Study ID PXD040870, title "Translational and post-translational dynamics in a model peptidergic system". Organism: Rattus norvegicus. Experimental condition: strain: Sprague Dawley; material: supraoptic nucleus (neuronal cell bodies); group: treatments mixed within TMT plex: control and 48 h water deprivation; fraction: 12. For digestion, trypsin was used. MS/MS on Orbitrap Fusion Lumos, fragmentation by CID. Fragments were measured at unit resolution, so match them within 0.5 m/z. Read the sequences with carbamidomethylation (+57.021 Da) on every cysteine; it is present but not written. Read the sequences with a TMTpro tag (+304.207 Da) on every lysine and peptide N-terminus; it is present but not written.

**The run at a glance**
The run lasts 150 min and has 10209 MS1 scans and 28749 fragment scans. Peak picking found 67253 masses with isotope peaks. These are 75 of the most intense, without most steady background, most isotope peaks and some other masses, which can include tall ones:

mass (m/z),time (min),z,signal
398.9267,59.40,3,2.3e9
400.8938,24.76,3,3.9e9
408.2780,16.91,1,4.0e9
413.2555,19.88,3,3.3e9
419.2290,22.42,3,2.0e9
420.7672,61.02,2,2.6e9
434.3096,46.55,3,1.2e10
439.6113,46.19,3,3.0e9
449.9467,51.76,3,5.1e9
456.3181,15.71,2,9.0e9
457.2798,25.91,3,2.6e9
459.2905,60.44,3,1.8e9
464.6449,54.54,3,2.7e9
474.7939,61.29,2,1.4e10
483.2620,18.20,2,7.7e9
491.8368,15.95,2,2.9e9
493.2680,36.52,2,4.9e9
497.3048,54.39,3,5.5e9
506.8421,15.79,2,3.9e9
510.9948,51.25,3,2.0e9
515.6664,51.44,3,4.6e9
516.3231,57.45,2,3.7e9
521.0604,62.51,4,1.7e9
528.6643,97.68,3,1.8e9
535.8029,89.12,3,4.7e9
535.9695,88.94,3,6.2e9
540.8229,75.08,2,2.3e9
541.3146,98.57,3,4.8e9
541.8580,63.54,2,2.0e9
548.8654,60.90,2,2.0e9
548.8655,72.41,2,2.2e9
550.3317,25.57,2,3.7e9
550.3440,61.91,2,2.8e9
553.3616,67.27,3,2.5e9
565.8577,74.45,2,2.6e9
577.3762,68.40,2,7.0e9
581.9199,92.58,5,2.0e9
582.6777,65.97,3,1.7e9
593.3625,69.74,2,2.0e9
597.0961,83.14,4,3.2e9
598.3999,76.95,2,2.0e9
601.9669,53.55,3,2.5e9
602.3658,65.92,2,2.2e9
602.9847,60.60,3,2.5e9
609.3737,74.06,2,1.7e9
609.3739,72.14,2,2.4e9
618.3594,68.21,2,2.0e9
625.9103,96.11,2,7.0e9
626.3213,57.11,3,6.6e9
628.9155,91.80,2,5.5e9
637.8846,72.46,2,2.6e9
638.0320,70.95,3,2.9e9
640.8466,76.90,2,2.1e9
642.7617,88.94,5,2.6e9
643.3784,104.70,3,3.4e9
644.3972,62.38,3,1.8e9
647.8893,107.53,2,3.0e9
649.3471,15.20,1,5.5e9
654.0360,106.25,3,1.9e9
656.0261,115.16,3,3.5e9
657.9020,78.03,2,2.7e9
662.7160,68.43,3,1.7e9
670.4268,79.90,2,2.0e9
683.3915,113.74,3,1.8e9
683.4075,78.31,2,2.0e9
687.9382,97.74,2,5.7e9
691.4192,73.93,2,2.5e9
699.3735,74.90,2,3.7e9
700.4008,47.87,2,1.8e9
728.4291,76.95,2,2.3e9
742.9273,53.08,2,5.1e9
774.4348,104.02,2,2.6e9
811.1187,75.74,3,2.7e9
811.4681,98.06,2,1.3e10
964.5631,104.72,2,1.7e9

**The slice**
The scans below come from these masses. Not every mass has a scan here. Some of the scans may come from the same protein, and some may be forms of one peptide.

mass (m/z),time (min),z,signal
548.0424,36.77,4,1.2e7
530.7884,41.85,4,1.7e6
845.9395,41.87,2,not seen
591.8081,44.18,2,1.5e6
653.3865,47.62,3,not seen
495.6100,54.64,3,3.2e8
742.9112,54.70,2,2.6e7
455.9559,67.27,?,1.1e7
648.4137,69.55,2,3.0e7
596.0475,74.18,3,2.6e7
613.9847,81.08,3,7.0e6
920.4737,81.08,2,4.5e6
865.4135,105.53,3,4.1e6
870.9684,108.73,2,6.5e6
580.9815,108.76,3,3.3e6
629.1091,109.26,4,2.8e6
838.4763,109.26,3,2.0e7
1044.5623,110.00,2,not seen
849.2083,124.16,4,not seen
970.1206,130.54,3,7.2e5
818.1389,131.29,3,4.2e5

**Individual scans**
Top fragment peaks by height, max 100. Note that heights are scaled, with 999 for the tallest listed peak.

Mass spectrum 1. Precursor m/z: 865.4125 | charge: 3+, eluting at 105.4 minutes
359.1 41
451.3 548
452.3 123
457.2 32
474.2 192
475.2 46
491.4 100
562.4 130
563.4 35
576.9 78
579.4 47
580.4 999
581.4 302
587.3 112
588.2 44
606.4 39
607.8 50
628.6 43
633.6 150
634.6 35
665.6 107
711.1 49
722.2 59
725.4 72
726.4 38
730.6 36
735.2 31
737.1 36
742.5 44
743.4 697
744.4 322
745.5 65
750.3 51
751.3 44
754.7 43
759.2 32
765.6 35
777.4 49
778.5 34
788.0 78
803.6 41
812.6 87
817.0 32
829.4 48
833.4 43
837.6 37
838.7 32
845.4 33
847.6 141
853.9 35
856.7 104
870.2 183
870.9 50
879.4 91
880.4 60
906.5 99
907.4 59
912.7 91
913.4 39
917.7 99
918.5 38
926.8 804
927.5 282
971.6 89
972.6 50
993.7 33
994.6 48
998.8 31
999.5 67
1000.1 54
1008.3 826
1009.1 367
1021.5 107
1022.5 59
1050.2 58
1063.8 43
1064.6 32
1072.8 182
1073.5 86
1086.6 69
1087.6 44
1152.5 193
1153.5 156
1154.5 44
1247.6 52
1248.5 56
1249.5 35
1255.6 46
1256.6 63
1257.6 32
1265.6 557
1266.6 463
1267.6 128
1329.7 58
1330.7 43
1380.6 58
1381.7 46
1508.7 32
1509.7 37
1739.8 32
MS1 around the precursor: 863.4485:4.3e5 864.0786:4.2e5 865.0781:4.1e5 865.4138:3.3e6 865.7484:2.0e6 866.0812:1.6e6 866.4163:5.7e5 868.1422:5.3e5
Candidate sequences:
- WN[+0.9840]GNEDMIDQDDLYEK: probable
- WNGN[+0.9840]EDMIDQDDLYEK: unlikely
Protein: Prenylcysteine oxidase 1 (Pcyox1, Q99ML5)
Labelled peaks under the best match:
y1	451.3
y2	580.4
y3	743.4
y4	856.7
y5	971.6
y6	1086.6
y7++	607.8
y8	1329.7
y8++	665.6
b1	491.4
b2	606.4
b4	777.4
b5	906.5
b6	1021.5
b7	1152.5
b8	1265.6
b8++	633.6
b9	1380.6
b10	1508.7
b11++	812.6
b12++	870.2
b13++	926.8
b14++	1008.3
b15++	1072.8
y2-H2O	562.4
y3-H2O	725.4
b8-H2O	1247.6
b8-NH3	1248.5
y1 isotope	452.3
y2 isotope	581.4
y3 isotope	744.4
b5 isotope	907.4
y5 isotope	972.6
b6 isotope	1022.5
y6 isotope	1087.6
b7 isotope	1153.5
b8-NH3 isotope	1249.5
b8 isotope	1266.6
y8 isotope	1330.7
b9 isotope	1381.7
b10 isotope	1509.7

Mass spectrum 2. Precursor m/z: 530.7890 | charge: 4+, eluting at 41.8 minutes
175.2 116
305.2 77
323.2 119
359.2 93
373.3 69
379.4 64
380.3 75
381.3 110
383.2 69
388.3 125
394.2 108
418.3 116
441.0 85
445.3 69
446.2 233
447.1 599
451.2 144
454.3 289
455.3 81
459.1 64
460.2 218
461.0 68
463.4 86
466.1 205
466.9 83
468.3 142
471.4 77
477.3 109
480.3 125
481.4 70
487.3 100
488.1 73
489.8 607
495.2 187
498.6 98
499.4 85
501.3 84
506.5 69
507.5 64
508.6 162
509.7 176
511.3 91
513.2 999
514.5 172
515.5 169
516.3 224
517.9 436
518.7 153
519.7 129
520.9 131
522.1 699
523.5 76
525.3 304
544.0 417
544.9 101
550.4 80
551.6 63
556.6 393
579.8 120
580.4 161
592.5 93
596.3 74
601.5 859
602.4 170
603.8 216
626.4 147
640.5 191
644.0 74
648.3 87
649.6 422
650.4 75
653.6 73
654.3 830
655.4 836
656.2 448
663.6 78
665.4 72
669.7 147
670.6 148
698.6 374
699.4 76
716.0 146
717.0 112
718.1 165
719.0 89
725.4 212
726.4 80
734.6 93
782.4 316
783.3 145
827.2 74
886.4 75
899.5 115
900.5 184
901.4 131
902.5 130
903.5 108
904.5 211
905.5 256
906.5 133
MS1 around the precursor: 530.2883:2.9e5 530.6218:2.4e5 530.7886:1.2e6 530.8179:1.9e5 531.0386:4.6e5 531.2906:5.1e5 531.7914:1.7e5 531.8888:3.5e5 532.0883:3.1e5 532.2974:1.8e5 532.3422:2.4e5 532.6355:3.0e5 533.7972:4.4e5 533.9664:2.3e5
Candidate sequences:
- YWAGHDKEAAAHR: confident
Protein: Contactin-1 (Cntn1, Q63198)
Labelled peaks:
y1	175.2
y3	383.2
y4	454.3
y5	525.3
y7++	544.0
y8++	601.5
y9+++	447.1
y10++	698.6
y12++	827.2
b1	468.3
b3	725.4
b4	782.4
b6++	517.9
b9+++	556.6
b12+++	649.6
a2	626.4
y11+++ or b7+++	489.8
y6 or b2	654.3
y4 isotope	455.3
b3 isotope	726.4
b4 isotope	783.3

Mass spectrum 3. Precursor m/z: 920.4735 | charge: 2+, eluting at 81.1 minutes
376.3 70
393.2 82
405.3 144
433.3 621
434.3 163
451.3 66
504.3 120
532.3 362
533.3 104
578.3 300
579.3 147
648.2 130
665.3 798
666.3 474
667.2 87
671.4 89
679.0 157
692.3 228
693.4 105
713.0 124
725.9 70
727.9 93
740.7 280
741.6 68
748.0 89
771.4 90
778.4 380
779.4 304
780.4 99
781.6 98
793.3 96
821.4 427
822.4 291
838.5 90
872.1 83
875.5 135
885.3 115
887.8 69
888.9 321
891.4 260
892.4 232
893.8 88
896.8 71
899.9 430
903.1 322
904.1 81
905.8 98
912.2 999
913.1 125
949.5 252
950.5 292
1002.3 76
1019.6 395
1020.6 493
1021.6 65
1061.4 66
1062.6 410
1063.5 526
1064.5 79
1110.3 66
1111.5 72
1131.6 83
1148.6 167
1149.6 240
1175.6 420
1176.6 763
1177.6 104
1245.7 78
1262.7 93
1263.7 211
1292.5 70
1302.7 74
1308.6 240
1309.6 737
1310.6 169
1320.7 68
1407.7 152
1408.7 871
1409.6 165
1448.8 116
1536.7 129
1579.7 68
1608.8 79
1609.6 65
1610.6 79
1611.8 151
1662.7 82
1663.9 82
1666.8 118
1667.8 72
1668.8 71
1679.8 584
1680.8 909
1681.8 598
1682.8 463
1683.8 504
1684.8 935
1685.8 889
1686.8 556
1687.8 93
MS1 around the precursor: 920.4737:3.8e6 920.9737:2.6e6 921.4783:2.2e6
Candidate sequences:
- QVCEQLISGQMSR: confident
Protein: Collagen type XII alpha 1 chain (Col12a1, A0A0G2KAJ7)
Labelled peaks:
y3	393.2
y5	578.3
y6	665.3
y7	778.4
y8	891.4
y9	1019.6
y10	1148.6
y11	1308.6
y12	1407.7
b1	433.3
b2	532.3
b3	692.3
b4	821.4
b5	949.5
b6	1062.6
b7	1175.6
b8	1262.7
y3-NH3	376.3
y6-NH3	648.2
b8-NH3	1245.7
b9-NH3	1302.7
a1	405.3
a2 or y4-NH3	504.3
b1 isotope	434.3
b2 isotope	533.3
y5 isotope	579.3
b3 isotope	693.4
b4 isotope	822.4

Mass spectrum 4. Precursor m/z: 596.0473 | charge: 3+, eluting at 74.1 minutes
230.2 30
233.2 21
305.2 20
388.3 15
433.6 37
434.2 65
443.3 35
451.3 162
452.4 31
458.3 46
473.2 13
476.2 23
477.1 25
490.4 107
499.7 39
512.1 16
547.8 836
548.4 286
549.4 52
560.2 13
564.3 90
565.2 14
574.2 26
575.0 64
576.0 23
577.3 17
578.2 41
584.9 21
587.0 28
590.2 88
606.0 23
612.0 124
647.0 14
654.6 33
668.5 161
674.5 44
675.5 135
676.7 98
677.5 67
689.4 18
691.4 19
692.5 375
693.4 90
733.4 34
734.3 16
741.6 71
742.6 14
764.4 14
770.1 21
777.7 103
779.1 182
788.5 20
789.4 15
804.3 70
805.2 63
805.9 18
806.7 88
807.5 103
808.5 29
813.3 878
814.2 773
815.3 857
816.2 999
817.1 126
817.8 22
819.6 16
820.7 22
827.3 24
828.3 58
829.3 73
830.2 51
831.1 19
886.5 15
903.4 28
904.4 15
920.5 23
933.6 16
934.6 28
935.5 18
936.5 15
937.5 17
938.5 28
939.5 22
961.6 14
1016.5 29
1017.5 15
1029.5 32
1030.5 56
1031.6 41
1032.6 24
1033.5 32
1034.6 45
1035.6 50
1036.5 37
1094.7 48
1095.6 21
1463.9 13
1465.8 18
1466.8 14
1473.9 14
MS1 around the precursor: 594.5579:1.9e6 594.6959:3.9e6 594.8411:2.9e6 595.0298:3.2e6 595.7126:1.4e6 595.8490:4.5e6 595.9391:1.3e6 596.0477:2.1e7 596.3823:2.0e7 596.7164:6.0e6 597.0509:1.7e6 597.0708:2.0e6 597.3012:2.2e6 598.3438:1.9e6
Candidate sequences:
- EKLDQLK: confident
Protein: Leucine--tRNA ligase, cytoplasmic (Lars1, Q5PPJ6)
Labelled peaks:
y1	451.3
y2	564.3
y3	692.5
y4	807.5
y5	920.5
y6++	676.7
b3++	490.4
b4	1094.7
b4++	547.8
b5++	612.0
b6++	668.5
y3-H2O	674.5
y3-NH3	675.5
parent-H2O+++	590.2
y1 isotope	452.4
y2 isotope	565.2
y3 isotope	693.4
y4 isotope	808.5
b4 isotope	1095.6

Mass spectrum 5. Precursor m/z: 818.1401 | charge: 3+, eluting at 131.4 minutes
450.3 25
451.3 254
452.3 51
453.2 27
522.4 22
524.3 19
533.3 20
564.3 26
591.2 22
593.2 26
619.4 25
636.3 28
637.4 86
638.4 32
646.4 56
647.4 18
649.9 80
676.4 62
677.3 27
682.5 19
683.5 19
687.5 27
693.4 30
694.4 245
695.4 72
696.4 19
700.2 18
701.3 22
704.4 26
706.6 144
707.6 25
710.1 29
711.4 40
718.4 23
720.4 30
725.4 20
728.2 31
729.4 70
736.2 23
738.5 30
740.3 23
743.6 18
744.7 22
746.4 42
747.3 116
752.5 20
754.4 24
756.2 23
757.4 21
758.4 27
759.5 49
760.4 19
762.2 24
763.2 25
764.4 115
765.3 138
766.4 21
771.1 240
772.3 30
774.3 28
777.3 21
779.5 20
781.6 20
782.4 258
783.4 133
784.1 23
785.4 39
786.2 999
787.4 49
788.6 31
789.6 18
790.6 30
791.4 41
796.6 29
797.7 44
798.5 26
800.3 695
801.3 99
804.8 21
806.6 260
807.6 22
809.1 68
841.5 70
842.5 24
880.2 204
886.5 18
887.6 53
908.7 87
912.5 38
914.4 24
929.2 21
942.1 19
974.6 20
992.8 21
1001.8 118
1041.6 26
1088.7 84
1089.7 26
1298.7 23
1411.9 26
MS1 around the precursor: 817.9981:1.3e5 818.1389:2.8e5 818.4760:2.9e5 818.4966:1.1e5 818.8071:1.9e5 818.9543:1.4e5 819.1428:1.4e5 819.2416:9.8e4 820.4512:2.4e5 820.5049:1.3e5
Candidate sequences:
- DIILQSNPLLEAFGN[+0.9840]AK: probable
Protein: Unconventional myosin-Ie (Myo1e, Q63356)
Labelled peaks:
y1	451.3
y2	522.4
y3	637.4
y4	694.4
y5	841.5
y6	912.5
y7	1041.6
b2	533.3
b3	646.4
b4	759.5
b5	887.6
b6	974.6
b7	1088.7
b9	1298.7
b9++	649.9
b10	1411.9
b10++	706.6
b11++	771.1
b12++	806.6
b13++	880.2
b14++	908.7
b16++	1001.8
y3-H2O	619.4
y4-H2O	676.4
y1 isotope	452.3
y3 isotope	638.4
b3 isotope	647.4
y4-H2O isotope	677.3
y4 isotope	695.4
b4 isotope	760.4
y5 isotope	842.5
b7 isotope	1089.7

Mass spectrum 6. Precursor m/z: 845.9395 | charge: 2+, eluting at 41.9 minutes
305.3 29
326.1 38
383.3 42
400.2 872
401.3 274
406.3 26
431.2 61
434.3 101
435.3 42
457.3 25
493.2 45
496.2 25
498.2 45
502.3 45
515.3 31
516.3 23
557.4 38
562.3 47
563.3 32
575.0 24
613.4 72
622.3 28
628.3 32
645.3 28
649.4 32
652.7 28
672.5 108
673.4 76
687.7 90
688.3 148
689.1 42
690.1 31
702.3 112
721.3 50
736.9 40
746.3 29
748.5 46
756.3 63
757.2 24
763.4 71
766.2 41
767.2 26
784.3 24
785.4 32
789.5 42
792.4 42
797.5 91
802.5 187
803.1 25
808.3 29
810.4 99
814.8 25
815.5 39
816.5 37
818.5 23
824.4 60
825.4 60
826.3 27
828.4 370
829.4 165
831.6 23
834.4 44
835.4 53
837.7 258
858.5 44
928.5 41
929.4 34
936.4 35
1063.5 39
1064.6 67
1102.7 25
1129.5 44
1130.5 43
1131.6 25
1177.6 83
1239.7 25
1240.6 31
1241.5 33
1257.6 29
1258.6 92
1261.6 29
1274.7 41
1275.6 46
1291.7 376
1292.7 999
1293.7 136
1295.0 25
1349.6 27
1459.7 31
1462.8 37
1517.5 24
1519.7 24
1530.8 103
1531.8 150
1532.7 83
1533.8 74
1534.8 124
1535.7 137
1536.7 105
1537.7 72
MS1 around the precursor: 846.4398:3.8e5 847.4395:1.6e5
Candidate sequences:
- EQSNATQLDGPAR: confident
Protein: Vasopressin-neurophysin 2-copeptin (Avp, P01186)
Labelled peaks:
y4	400.2
y5	515.3
y6	628.3
y7	756.3
y9	928.5
y11	1129.5
y12	1257.6
b1	434.3
b2	562.3
b3	649.4
b4	763.4
b5	834.4
b7	1063.5
b9	1291.7
y4-NH3	383.3
y12-NH3	1240.6
b4-NH3	746.3
b9-NH3	1274.7
a1	406.3
y4 isotope	401.3
y7 isotope	757.2

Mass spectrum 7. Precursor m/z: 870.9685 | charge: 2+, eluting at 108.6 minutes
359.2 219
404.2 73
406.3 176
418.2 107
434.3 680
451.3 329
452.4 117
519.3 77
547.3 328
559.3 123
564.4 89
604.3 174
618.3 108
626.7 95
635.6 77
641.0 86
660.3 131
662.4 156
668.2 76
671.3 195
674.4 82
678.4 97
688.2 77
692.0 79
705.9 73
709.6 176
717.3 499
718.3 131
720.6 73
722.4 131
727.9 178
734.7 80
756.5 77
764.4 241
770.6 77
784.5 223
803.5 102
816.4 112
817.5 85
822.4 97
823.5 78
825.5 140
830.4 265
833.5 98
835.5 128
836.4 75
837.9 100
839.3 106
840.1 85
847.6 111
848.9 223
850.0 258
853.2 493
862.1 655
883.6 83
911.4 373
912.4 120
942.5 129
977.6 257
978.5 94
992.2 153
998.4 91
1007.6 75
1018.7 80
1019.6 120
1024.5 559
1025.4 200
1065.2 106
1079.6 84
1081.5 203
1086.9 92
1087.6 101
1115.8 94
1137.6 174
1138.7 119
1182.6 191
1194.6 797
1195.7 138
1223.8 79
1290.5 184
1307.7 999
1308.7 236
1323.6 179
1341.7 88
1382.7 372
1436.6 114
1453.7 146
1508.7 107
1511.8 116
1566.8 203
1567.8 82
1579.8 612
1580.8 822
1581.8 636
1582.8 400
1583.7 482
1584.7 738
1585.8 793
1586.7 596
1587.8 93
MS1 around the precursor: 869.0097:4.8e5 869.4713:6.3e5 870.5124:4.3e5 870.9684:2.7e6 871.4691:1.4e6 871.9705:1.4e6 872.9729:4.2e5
Candidate sequences:
- ELGCFLGTAEALR: confident
Protein: Vasopressin-neurophysin 2-copeptin (Avp, P01186)
Labelled peaks:
y3	359.2
y5	559.3
y6	660.3
y7	717.3
y8	830.4
y9	977.6
y10	1137.6
y11	1194.6
y12	1307.7
b1	434.3
b2	547.3
b3	604.3
b4	764.4
b5	911.4
b6	1024.5
b7	1081.5
b8	1182.6
b10	1382.7
b11	1453.7
b12	1566.8
a1	406.3
a2	519.3
parent-H2O++	862.1
y7 isotope	718.3
b5 isotope	912.4
y9 isotope	978.5
b6 isotope	1025.4
y10 isotope	1138.7
y11 isotope	1195.7
y12 isotope	1308.7
b12 isotope	1567.8

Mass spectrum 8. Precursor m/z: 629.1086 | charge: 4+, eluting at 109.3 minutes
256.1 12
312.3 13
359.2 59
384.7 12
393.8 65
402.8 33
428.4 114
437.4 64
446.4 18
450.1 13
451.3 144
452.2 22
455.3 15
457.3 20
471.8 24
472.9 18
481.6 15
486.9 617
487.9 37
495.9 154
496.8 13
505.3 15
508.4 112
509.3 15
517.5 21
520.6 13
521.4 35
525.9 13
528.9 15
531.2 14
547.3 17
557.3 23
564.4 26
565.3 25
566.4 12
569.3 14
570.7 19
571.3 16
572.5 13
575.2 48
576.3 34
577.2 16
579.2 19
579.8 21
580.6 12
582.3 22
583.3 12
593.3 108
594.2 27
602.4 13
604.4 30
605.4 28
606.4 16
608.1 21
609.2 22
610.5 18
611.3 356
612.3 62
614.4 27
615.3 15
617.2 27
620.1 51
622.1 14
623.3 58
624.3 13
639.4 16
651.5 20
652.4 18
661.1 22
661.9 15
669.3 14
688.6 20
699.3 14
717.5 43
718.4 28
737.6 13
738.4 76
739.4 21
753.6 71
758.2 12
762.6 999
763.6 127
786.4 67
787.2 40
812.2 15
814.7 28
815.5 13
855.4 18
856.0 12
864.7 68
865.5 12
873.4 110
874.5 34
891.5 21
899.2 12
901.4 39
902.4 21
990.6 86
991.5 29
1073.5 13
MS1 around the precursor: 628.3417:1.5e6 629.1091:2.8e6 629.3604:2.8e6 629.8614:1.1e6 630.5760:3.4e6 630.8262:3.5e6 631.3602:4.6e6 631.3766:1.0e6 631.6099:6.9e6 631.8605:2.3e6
Candidate sequences:
- ELGLSSVPASGGLVGVYN[+0.9840]GK: confident
Protein: Prenylcysteine oxidase 1 (Pcyox1, Q99ML5)
Labelled peaks:
y1	451.3
y2	508.4
y13++	762.6
b3	604.4
b4	717.5
b6	891.5
b7	990.6
b7++	495.9
b6-H2O	873.4
y1 isotope	452.2
y2 isotope	509.3
b6-H2O isotope	874.5
b7 isotope	991.5

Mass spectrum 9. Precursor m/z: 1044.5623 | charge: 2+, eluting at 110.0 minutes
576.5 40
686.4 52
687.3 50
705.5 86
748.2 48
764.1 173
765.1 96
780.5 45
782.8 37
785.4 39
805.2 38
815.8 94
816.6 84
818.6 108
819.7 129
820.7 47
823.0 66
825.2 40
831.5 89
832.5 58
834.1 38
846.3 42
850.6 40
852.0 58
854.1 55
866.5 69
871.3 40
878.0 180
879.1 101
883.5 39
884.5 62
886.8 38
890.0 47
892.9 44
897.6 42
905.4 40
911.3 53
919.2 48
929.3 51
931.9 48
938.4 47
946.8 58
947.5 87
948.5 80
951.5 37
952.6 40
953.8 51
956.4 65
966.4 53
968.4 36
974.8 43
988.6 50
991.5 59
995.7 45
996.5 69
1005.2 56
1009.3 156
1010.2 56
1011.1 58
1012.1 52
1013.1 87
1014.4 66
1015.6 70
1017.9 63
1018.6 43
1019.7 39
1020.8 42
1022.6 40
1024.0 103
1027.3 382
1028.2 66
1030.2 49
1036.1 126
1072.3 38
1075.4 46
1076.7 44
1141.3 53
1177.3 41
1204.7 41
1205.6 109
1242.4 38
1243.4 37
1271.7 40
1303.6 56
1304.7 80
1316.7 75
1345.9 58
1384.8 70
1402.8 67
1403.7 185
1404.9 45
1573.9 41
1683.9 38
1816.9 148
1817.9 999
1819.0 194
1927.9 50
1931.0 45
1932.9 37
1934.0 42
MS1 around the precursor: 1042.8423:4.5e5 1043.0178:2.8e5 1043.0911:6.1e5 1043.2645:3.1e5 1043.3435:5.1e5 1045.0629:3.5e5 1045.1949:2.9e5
Candidate sequences:
- TGLELEQEVVGLEDPR: confident
Protein: Nestin (Nes, P21263)
Labelled peaks:
y6	686.4
y7	785.4
y8	884.5
b3	576.5
b4	705.5
b5	818.6
b6	947.5
b8	1204.7
b9	1303.6
b10	1402.8
b14	1816.9
y8-H2O	866.5
y9-NH3	996.5
b10-H2O	1384.8
b13-H2O	1683.9

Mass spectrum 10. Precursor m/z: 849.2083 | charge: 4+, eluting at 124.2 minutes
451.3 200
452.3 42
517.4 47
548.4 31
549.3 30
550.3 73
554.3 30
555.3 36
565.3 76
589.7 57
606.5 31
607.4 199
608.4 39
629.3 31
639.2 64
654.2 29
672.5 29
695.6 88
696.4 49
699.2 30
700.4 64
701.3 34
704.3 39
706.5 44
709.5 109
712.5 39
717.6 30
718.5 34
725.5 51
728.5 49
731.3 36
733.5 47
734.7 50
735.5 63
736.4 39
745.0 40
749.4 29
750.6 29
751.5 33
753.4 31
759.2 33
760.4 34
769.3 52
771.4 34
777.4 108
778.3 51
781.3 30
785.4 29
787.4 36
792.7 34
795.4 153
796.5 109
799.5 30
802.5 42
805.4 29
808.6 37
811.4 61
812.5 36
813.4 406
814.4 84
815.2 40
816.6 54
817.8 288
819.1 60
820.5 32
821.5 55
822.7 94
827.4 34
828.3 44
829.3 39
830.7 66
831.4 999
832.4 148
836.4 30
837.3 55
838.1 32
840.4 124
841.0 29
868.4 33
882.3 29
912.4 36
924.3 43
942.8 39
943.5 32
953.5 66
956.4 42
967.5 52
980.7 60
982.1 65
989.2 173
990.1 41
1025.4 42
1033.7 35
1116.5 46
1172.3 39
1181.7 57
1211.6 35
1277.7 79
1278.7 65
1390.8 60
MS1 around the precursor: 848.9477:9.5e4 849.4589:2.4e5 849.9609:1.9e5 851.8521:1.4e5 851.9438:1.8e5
Candidate sequences:
- GDGPYSLIAVINSAQDAPSEAPTEVGVK: probable
Protein: Contactin-1 (Cntn1, Q63198)
Labelled peaks:
y1	451.3
y2	550.3
y3	607.4
y4	706.5
y7	1033.7
y11++	709.5
b10	1277.7
b11	1390.8
b17++	989.2
b5-NH3	777.4
y1 isotope	452.3
y3 isotope	608.4
b5-NH3 isotope	778.3
b10 isotope	1278.7

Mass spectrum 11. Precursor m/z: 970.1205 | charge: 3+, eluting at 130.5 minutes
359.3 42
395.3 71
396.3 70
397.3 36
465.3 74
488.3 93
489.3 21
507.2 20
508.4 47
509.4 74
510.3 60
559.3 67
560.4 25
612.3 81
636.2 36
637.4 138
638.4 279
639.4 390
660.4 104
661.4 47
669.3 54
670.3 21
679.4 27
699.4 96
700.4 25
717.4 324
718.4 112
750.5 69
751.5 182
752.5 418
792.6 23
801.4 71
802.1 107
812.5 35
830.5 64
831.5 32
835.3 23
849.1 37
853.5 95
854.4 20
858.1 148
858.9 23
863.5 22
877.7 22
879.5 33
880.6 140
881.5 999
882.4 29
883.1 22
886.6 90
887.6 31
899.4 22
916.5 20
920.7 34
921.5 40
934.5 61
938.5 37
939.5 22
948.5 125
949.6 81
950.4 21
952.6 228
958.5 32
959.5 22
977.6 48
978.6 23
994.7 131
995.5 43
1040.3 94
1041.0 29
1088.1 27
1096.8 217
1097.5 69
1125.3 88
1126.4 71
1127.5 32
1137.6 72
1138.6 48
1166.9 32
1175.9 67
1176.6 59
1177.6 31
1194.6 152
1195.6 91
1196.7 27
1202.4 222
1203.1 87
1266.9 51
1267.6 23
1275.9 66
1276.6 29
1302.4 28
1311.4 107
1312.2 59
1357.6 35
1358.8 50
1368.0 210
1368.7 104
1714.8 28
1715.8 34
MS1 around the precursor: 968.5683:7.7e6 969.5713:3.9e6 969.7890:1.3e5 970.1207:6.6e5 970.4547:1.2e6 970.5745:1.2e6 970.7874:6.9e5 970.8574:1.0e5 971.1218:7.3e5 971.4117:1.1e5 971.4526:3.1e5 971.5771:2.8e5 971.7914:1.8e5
Against scan 7, the neutral mass is about 1167.42 Da heavier. The peaks in common include that scan's y3, y5, y6, y7, y8, y9, y10 and y11. Moved by the same mass: scan 7's b2 to 1714.8 (b12 here).
Candidate sequences:
- CFGPSICCADELGCFLGTAEALR: confident
Protein: Vasopressin-neurophysin 2-copeptin (Avp, P01186)
Labelled peaks:
y3	359.3
y4	488.3
y5	559.3
y6	660.4
y7	717.4
y8	830.5
y9	977.6
y10	1137.6
y11	1194.6
b1	465.3
b2	612.3
b3	669.3
b5	853.5
b9	1357.6
b11++	801.4
b12	1714.8
b12++	858.1
b13++	886.6
b15++	1040.3
b16++	1096.8
b17++	1125.3
b21++	1311.4
b22++	1368.0
y7-H2O	699.4
y11-H2O	1176.6
b6-H2O	948.5
y5 isotope	560.4
y6 isotope	661.4
b3 isotope	670.3
y7 isotope	718.4
y8 isotope	831.5
b5 isotope	854.4
b6-H2O isotope	949.6
y9 isotope	978.6
y10 isotope	1138.6
y11 isotope	1195.6
b12 isotope	1715.8

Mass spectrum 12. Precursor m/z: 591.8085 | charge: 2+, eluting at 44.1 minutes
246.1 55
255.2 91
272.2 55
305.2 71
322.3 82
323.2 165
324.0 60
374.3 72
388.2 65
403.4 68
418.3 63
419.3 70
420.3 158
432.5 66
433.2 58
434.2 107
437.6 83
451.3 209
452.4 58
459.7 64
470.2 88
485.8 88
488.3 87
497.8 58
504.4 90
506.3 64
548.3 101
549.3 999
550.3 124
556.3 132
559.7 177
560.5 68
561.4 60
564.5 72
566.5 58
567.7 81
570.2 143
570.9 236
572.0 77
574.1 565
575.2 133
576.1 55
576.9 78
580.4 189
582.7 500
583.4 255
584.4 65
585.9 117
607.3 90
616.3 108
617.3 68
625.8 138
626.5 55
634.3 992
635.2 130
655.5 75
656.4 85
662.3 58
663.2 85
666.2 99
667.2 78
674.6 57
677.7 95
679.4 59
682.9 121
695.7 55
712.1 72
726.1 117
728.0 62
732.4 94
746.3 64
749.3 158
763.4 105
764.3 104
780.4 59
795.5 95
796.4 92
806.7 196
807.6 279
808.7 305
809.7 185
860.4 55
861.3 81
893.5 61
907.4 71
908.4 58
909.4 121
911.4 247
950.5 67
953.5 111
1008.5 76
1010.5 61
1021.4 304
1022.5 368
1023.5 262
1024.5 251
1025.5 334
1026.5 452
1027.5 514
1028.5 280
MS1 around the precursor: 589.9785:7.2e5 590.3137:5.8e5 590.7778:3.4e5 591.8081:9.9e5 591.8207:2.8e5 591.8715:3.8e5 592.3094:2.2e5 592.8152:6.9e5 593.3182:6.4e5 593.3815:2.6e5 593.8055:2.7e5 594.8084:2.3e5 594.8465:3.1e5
Candidate sequences:
- EDQSFPR: confident
Protein: Nestin (Nes, P21263)
Labelled peaks:
y2	272.2
y3	419.3
y4	506.3
y5	634.3
y6	749.3
b1	434.2
b2	549.3
b5	911.4
b6	1008.5
y2-NH3	255.2
y5-H2O	616.3
y6-NH3	732.4
b4-H2O	746.3
b5-H2O	893.5
parent-H2O++	582.7
b2 isotope	550.3
y5 isotope	635.2

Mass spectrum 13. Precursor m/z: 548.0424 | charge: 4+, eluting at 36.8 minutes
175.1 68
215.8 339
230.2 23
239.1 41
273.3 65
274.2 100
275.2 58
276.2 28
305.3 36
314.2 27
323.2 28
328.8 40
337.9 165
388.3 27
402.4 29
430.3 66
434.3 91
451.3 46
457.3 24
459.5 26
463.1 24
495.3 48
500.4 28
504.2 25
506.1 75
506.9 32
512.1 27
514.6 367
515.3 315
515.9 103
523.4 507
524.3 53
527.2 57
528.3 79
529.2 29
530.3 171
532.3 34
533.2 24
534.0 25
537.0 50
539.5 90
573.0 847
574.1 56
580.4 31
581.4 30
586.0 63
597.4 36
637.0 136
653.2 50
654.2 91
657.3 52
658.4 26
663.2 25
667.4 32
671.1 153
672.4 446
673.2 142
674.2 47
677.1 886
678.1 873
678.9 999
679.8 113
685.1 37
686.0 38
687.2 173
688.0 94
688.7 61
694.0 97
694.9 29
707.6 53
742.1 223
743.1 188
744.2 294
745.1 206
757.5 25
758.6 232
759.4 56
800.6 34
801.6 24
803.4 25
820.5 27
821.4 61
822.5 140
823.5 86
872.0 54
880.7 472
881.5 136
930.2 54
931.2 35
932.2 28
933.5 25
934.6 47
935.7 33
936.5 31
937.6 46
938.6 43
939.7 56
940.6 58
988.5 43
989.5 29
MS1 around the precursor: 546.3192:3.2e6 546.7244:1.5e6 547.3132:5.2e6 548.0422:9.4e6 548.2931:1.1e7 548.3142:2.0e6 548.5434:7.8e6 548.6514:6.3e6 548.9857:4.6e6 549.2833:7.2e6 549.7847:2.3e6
Candidate sequences:
- EYKDQNEEDVRR: confident
Protein: Cathepsin S (Ctss, A0ABK0LWY8)
Labelled peaks:
y1	175.1
y3	430.3
y3++	215.8
y5++	337.9
y6	803.4
y8++	523.4
b1	434.3
b2	597.4
b3++	515.3
b4++	573.0
b5++	637.0
b6++	694.0
b7++	758.6
b9++	880.7
b11+++	672.4

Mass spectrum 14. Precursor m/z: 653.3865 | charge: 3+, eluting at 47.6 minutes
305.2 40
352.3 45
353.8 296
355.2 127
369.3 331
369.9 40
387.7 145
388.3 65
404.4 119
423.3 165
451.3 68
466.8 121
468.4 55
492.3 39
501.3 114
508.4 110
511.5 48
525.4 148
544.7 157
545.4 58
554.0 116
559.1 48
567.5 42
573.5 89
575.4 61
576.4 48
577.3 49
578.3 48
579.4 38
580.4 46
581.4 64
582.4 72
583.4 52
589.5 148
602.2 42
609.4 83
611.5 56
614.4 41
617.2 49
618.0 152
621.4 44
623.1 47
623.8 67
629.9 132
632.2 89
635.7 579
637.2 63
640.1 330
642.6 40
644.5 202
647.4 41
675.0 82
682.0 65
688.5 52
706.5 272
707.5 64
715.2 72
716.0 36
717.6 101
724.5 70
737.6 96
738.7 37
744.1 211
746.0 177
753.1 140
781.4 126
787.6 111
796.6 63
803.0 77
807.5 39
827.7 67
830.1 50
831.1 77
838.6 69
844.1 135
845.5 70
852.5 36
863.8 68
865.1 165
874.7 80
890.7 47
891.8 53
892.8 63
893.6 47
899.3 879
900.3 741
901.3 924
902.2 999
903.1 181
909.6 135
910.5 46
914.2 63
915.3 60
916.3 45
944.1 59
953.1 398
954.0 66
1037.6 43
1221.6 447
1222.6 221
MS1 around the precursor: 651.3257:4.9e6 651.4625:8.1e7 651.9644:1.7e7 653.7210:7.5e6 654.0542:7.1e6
Candidate sequences:
- KPSGAGAGAGAGPVPR: confident
Protein: Tyrosine-protein kinase receptor (Alk, F1LRZ0)
Labelled peaks:
y4	468.4
y5	525.4
y8	724.5
y9	781.4
y10	852.5
y11	909.6
y13	1037.6
y15	1221.6
y15++	611.5
b1	737.6
b1++	369.3
b7++	589.5
b8++	618.0
b10++	682.0
b11++	717.6
b12++	746.0
b14++	844.1
y5-NH3	508.4
b9-H2O++	644.5
b6++ or y14-H2O++	554.0
b1 isotope	738.7
y11 isotope	910.5
y15 isotope	1222.6

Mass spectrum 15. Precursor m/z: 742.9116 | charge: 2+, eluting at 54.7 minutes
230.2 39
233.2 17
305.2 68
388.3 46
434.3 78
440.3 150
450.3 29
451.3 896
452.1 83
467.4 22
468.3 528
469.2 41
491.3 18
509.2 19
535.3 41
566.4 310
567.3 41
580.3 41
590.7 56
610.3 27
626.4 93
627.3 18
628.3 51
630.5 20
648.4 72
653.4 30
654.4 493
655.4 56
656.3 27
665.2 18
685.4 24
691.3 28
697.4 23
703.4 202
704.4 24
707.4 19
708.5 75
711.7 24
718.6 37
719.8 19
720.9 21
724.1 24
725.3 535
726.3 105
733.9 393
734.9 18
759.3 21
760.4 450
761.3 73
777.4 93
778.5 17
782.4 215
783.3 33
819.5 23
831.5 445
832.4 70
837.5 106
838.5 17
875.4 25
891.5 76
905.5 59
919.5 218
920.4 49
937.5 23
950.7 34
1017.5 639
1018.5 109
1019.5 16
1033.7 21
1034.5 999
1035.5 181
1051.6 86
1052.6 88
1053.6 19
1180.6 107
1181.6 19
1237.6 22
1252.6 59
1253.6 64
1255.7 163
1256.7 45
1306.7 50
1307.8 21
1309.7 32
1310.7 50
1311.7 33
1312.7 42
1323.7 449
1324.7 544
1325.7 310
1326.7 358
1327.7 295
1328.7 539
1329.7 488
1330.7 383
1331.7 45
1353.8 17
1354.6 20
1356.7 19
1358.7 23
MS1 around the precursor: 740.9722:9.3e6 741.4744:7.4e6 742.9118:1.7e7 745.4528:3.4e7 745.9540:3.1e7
Relative to scan 2, the neutral mass is about 635.32 Da lighter. The peaks in common include scan 2's b1, b3 and b4.
Candidate sequences:
- YWAGHDK: confident
Protein: Contactin-1 (Cntn1, Q63198)
Labelled peaks:
y1	451.3
y2	566.4
y3	703.4
y4	760.4
y5	831.5
y6	1017.5
b1	468.3
b2	654.4
b3	725.3
b4	782.4
b5	919.5
b6	1034.5
y1-NH3	434.3
y3-H2O	685.4
b3-H2O	707.4
a1	440.3
a2	626.4
a3	697.4
a5	891.5
parent-H2O++	733.9
y1 isotope	452.1
b1 isotope	469.2
y2 isotope	567.3
b2 isotope	655.4
y3 isotope	704.4
b3 isotope	726.3
y4 isotope	761.3
b4 isotope	783.3
y5 isotope	832.4
b5 isotope	920.4
y6 isotope	1018.5
b6 isotope	1035.5

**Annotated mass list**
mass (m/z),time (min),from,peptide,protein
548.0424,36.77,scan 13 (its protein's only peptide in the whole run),EYKDQNEEDVRR,Ctss (rests on one peptide)
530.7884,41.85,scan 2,YWAGHDKEAAAHR,Cntn1
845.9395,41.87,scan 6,EQSNATQLDGPAR,Avp
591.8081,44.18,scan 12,EDQSFPR,Nes
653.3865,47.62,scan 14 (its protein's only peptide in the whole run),KPSGAGAGAGAGPVPR,Alk (rests on one peptide)
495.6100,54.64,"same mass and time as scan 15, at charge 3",YWAGHDK,Cntn1
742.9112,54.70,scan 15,YWAGHDK,Cntn1
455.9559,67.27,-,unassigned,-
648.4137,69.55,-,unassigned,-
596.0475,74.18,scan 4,EKLDQLK,Lars1
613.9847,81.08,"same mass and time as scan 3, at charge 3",QVCEQLISGQMSR,Col12a1
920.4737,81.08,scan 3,QVCEQLISGQMSR,Col12a1
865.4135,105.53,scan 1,WN[+0.9840]GNEDMIDQDDLYEK (site uncertain),Pcyox1
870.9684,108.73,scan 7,ELGCFLGTAEALR,Avp
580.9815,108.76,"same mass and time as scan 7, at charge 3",ELGCFLGTAEALR,Avp
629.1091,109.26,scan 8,ELGLSSVPASGGLVGVYN[+0.9840]GK,Pcyox1
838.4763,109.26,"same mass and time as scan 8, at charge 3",ELGLSSVPASGGLVGVYN[+0.9840]GK,Pcyox1
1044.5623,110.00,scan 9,TGLELEQEVVGLEDPR,Nes
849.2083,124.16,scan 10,GDGPYSLIAVINSAQDAPSEAPTEVGVK,Cntn1
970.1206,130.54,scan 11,CFGPSICCADELGCFLGTAEALR,Avp
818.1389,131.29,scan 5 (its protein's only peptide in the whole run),DIILQSNPLLEAFGN[+0.9840]AK,Myo1e (rests on one peptide)

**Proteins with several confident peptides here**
- Scans 1 and 8: 2 peptides of Prenylcysteine oxidase 1 (Pcyox1, Q99ML5). These scans cover residues 105-124 and 484-499 of its 504 residues.
- Scans 2, 10 and 15: 3 peptides of Contactin-1 (Cntn1, Q63198). These scans cover residues 793-820 and 846-858 of its 1021 residues.
- Scans 6, 7 and 11: 3 peptides of Vasopressin-neurophysin 2-copeptin (Avp, P01186). These scans cover residues 56-78 and 132-144 of its 168 residues.
- Scans 9 and 12: 2 peptides of Nestin (Nes, P21263). These scans cover residues 678-684 and 1381-1396 of its 1893 residues.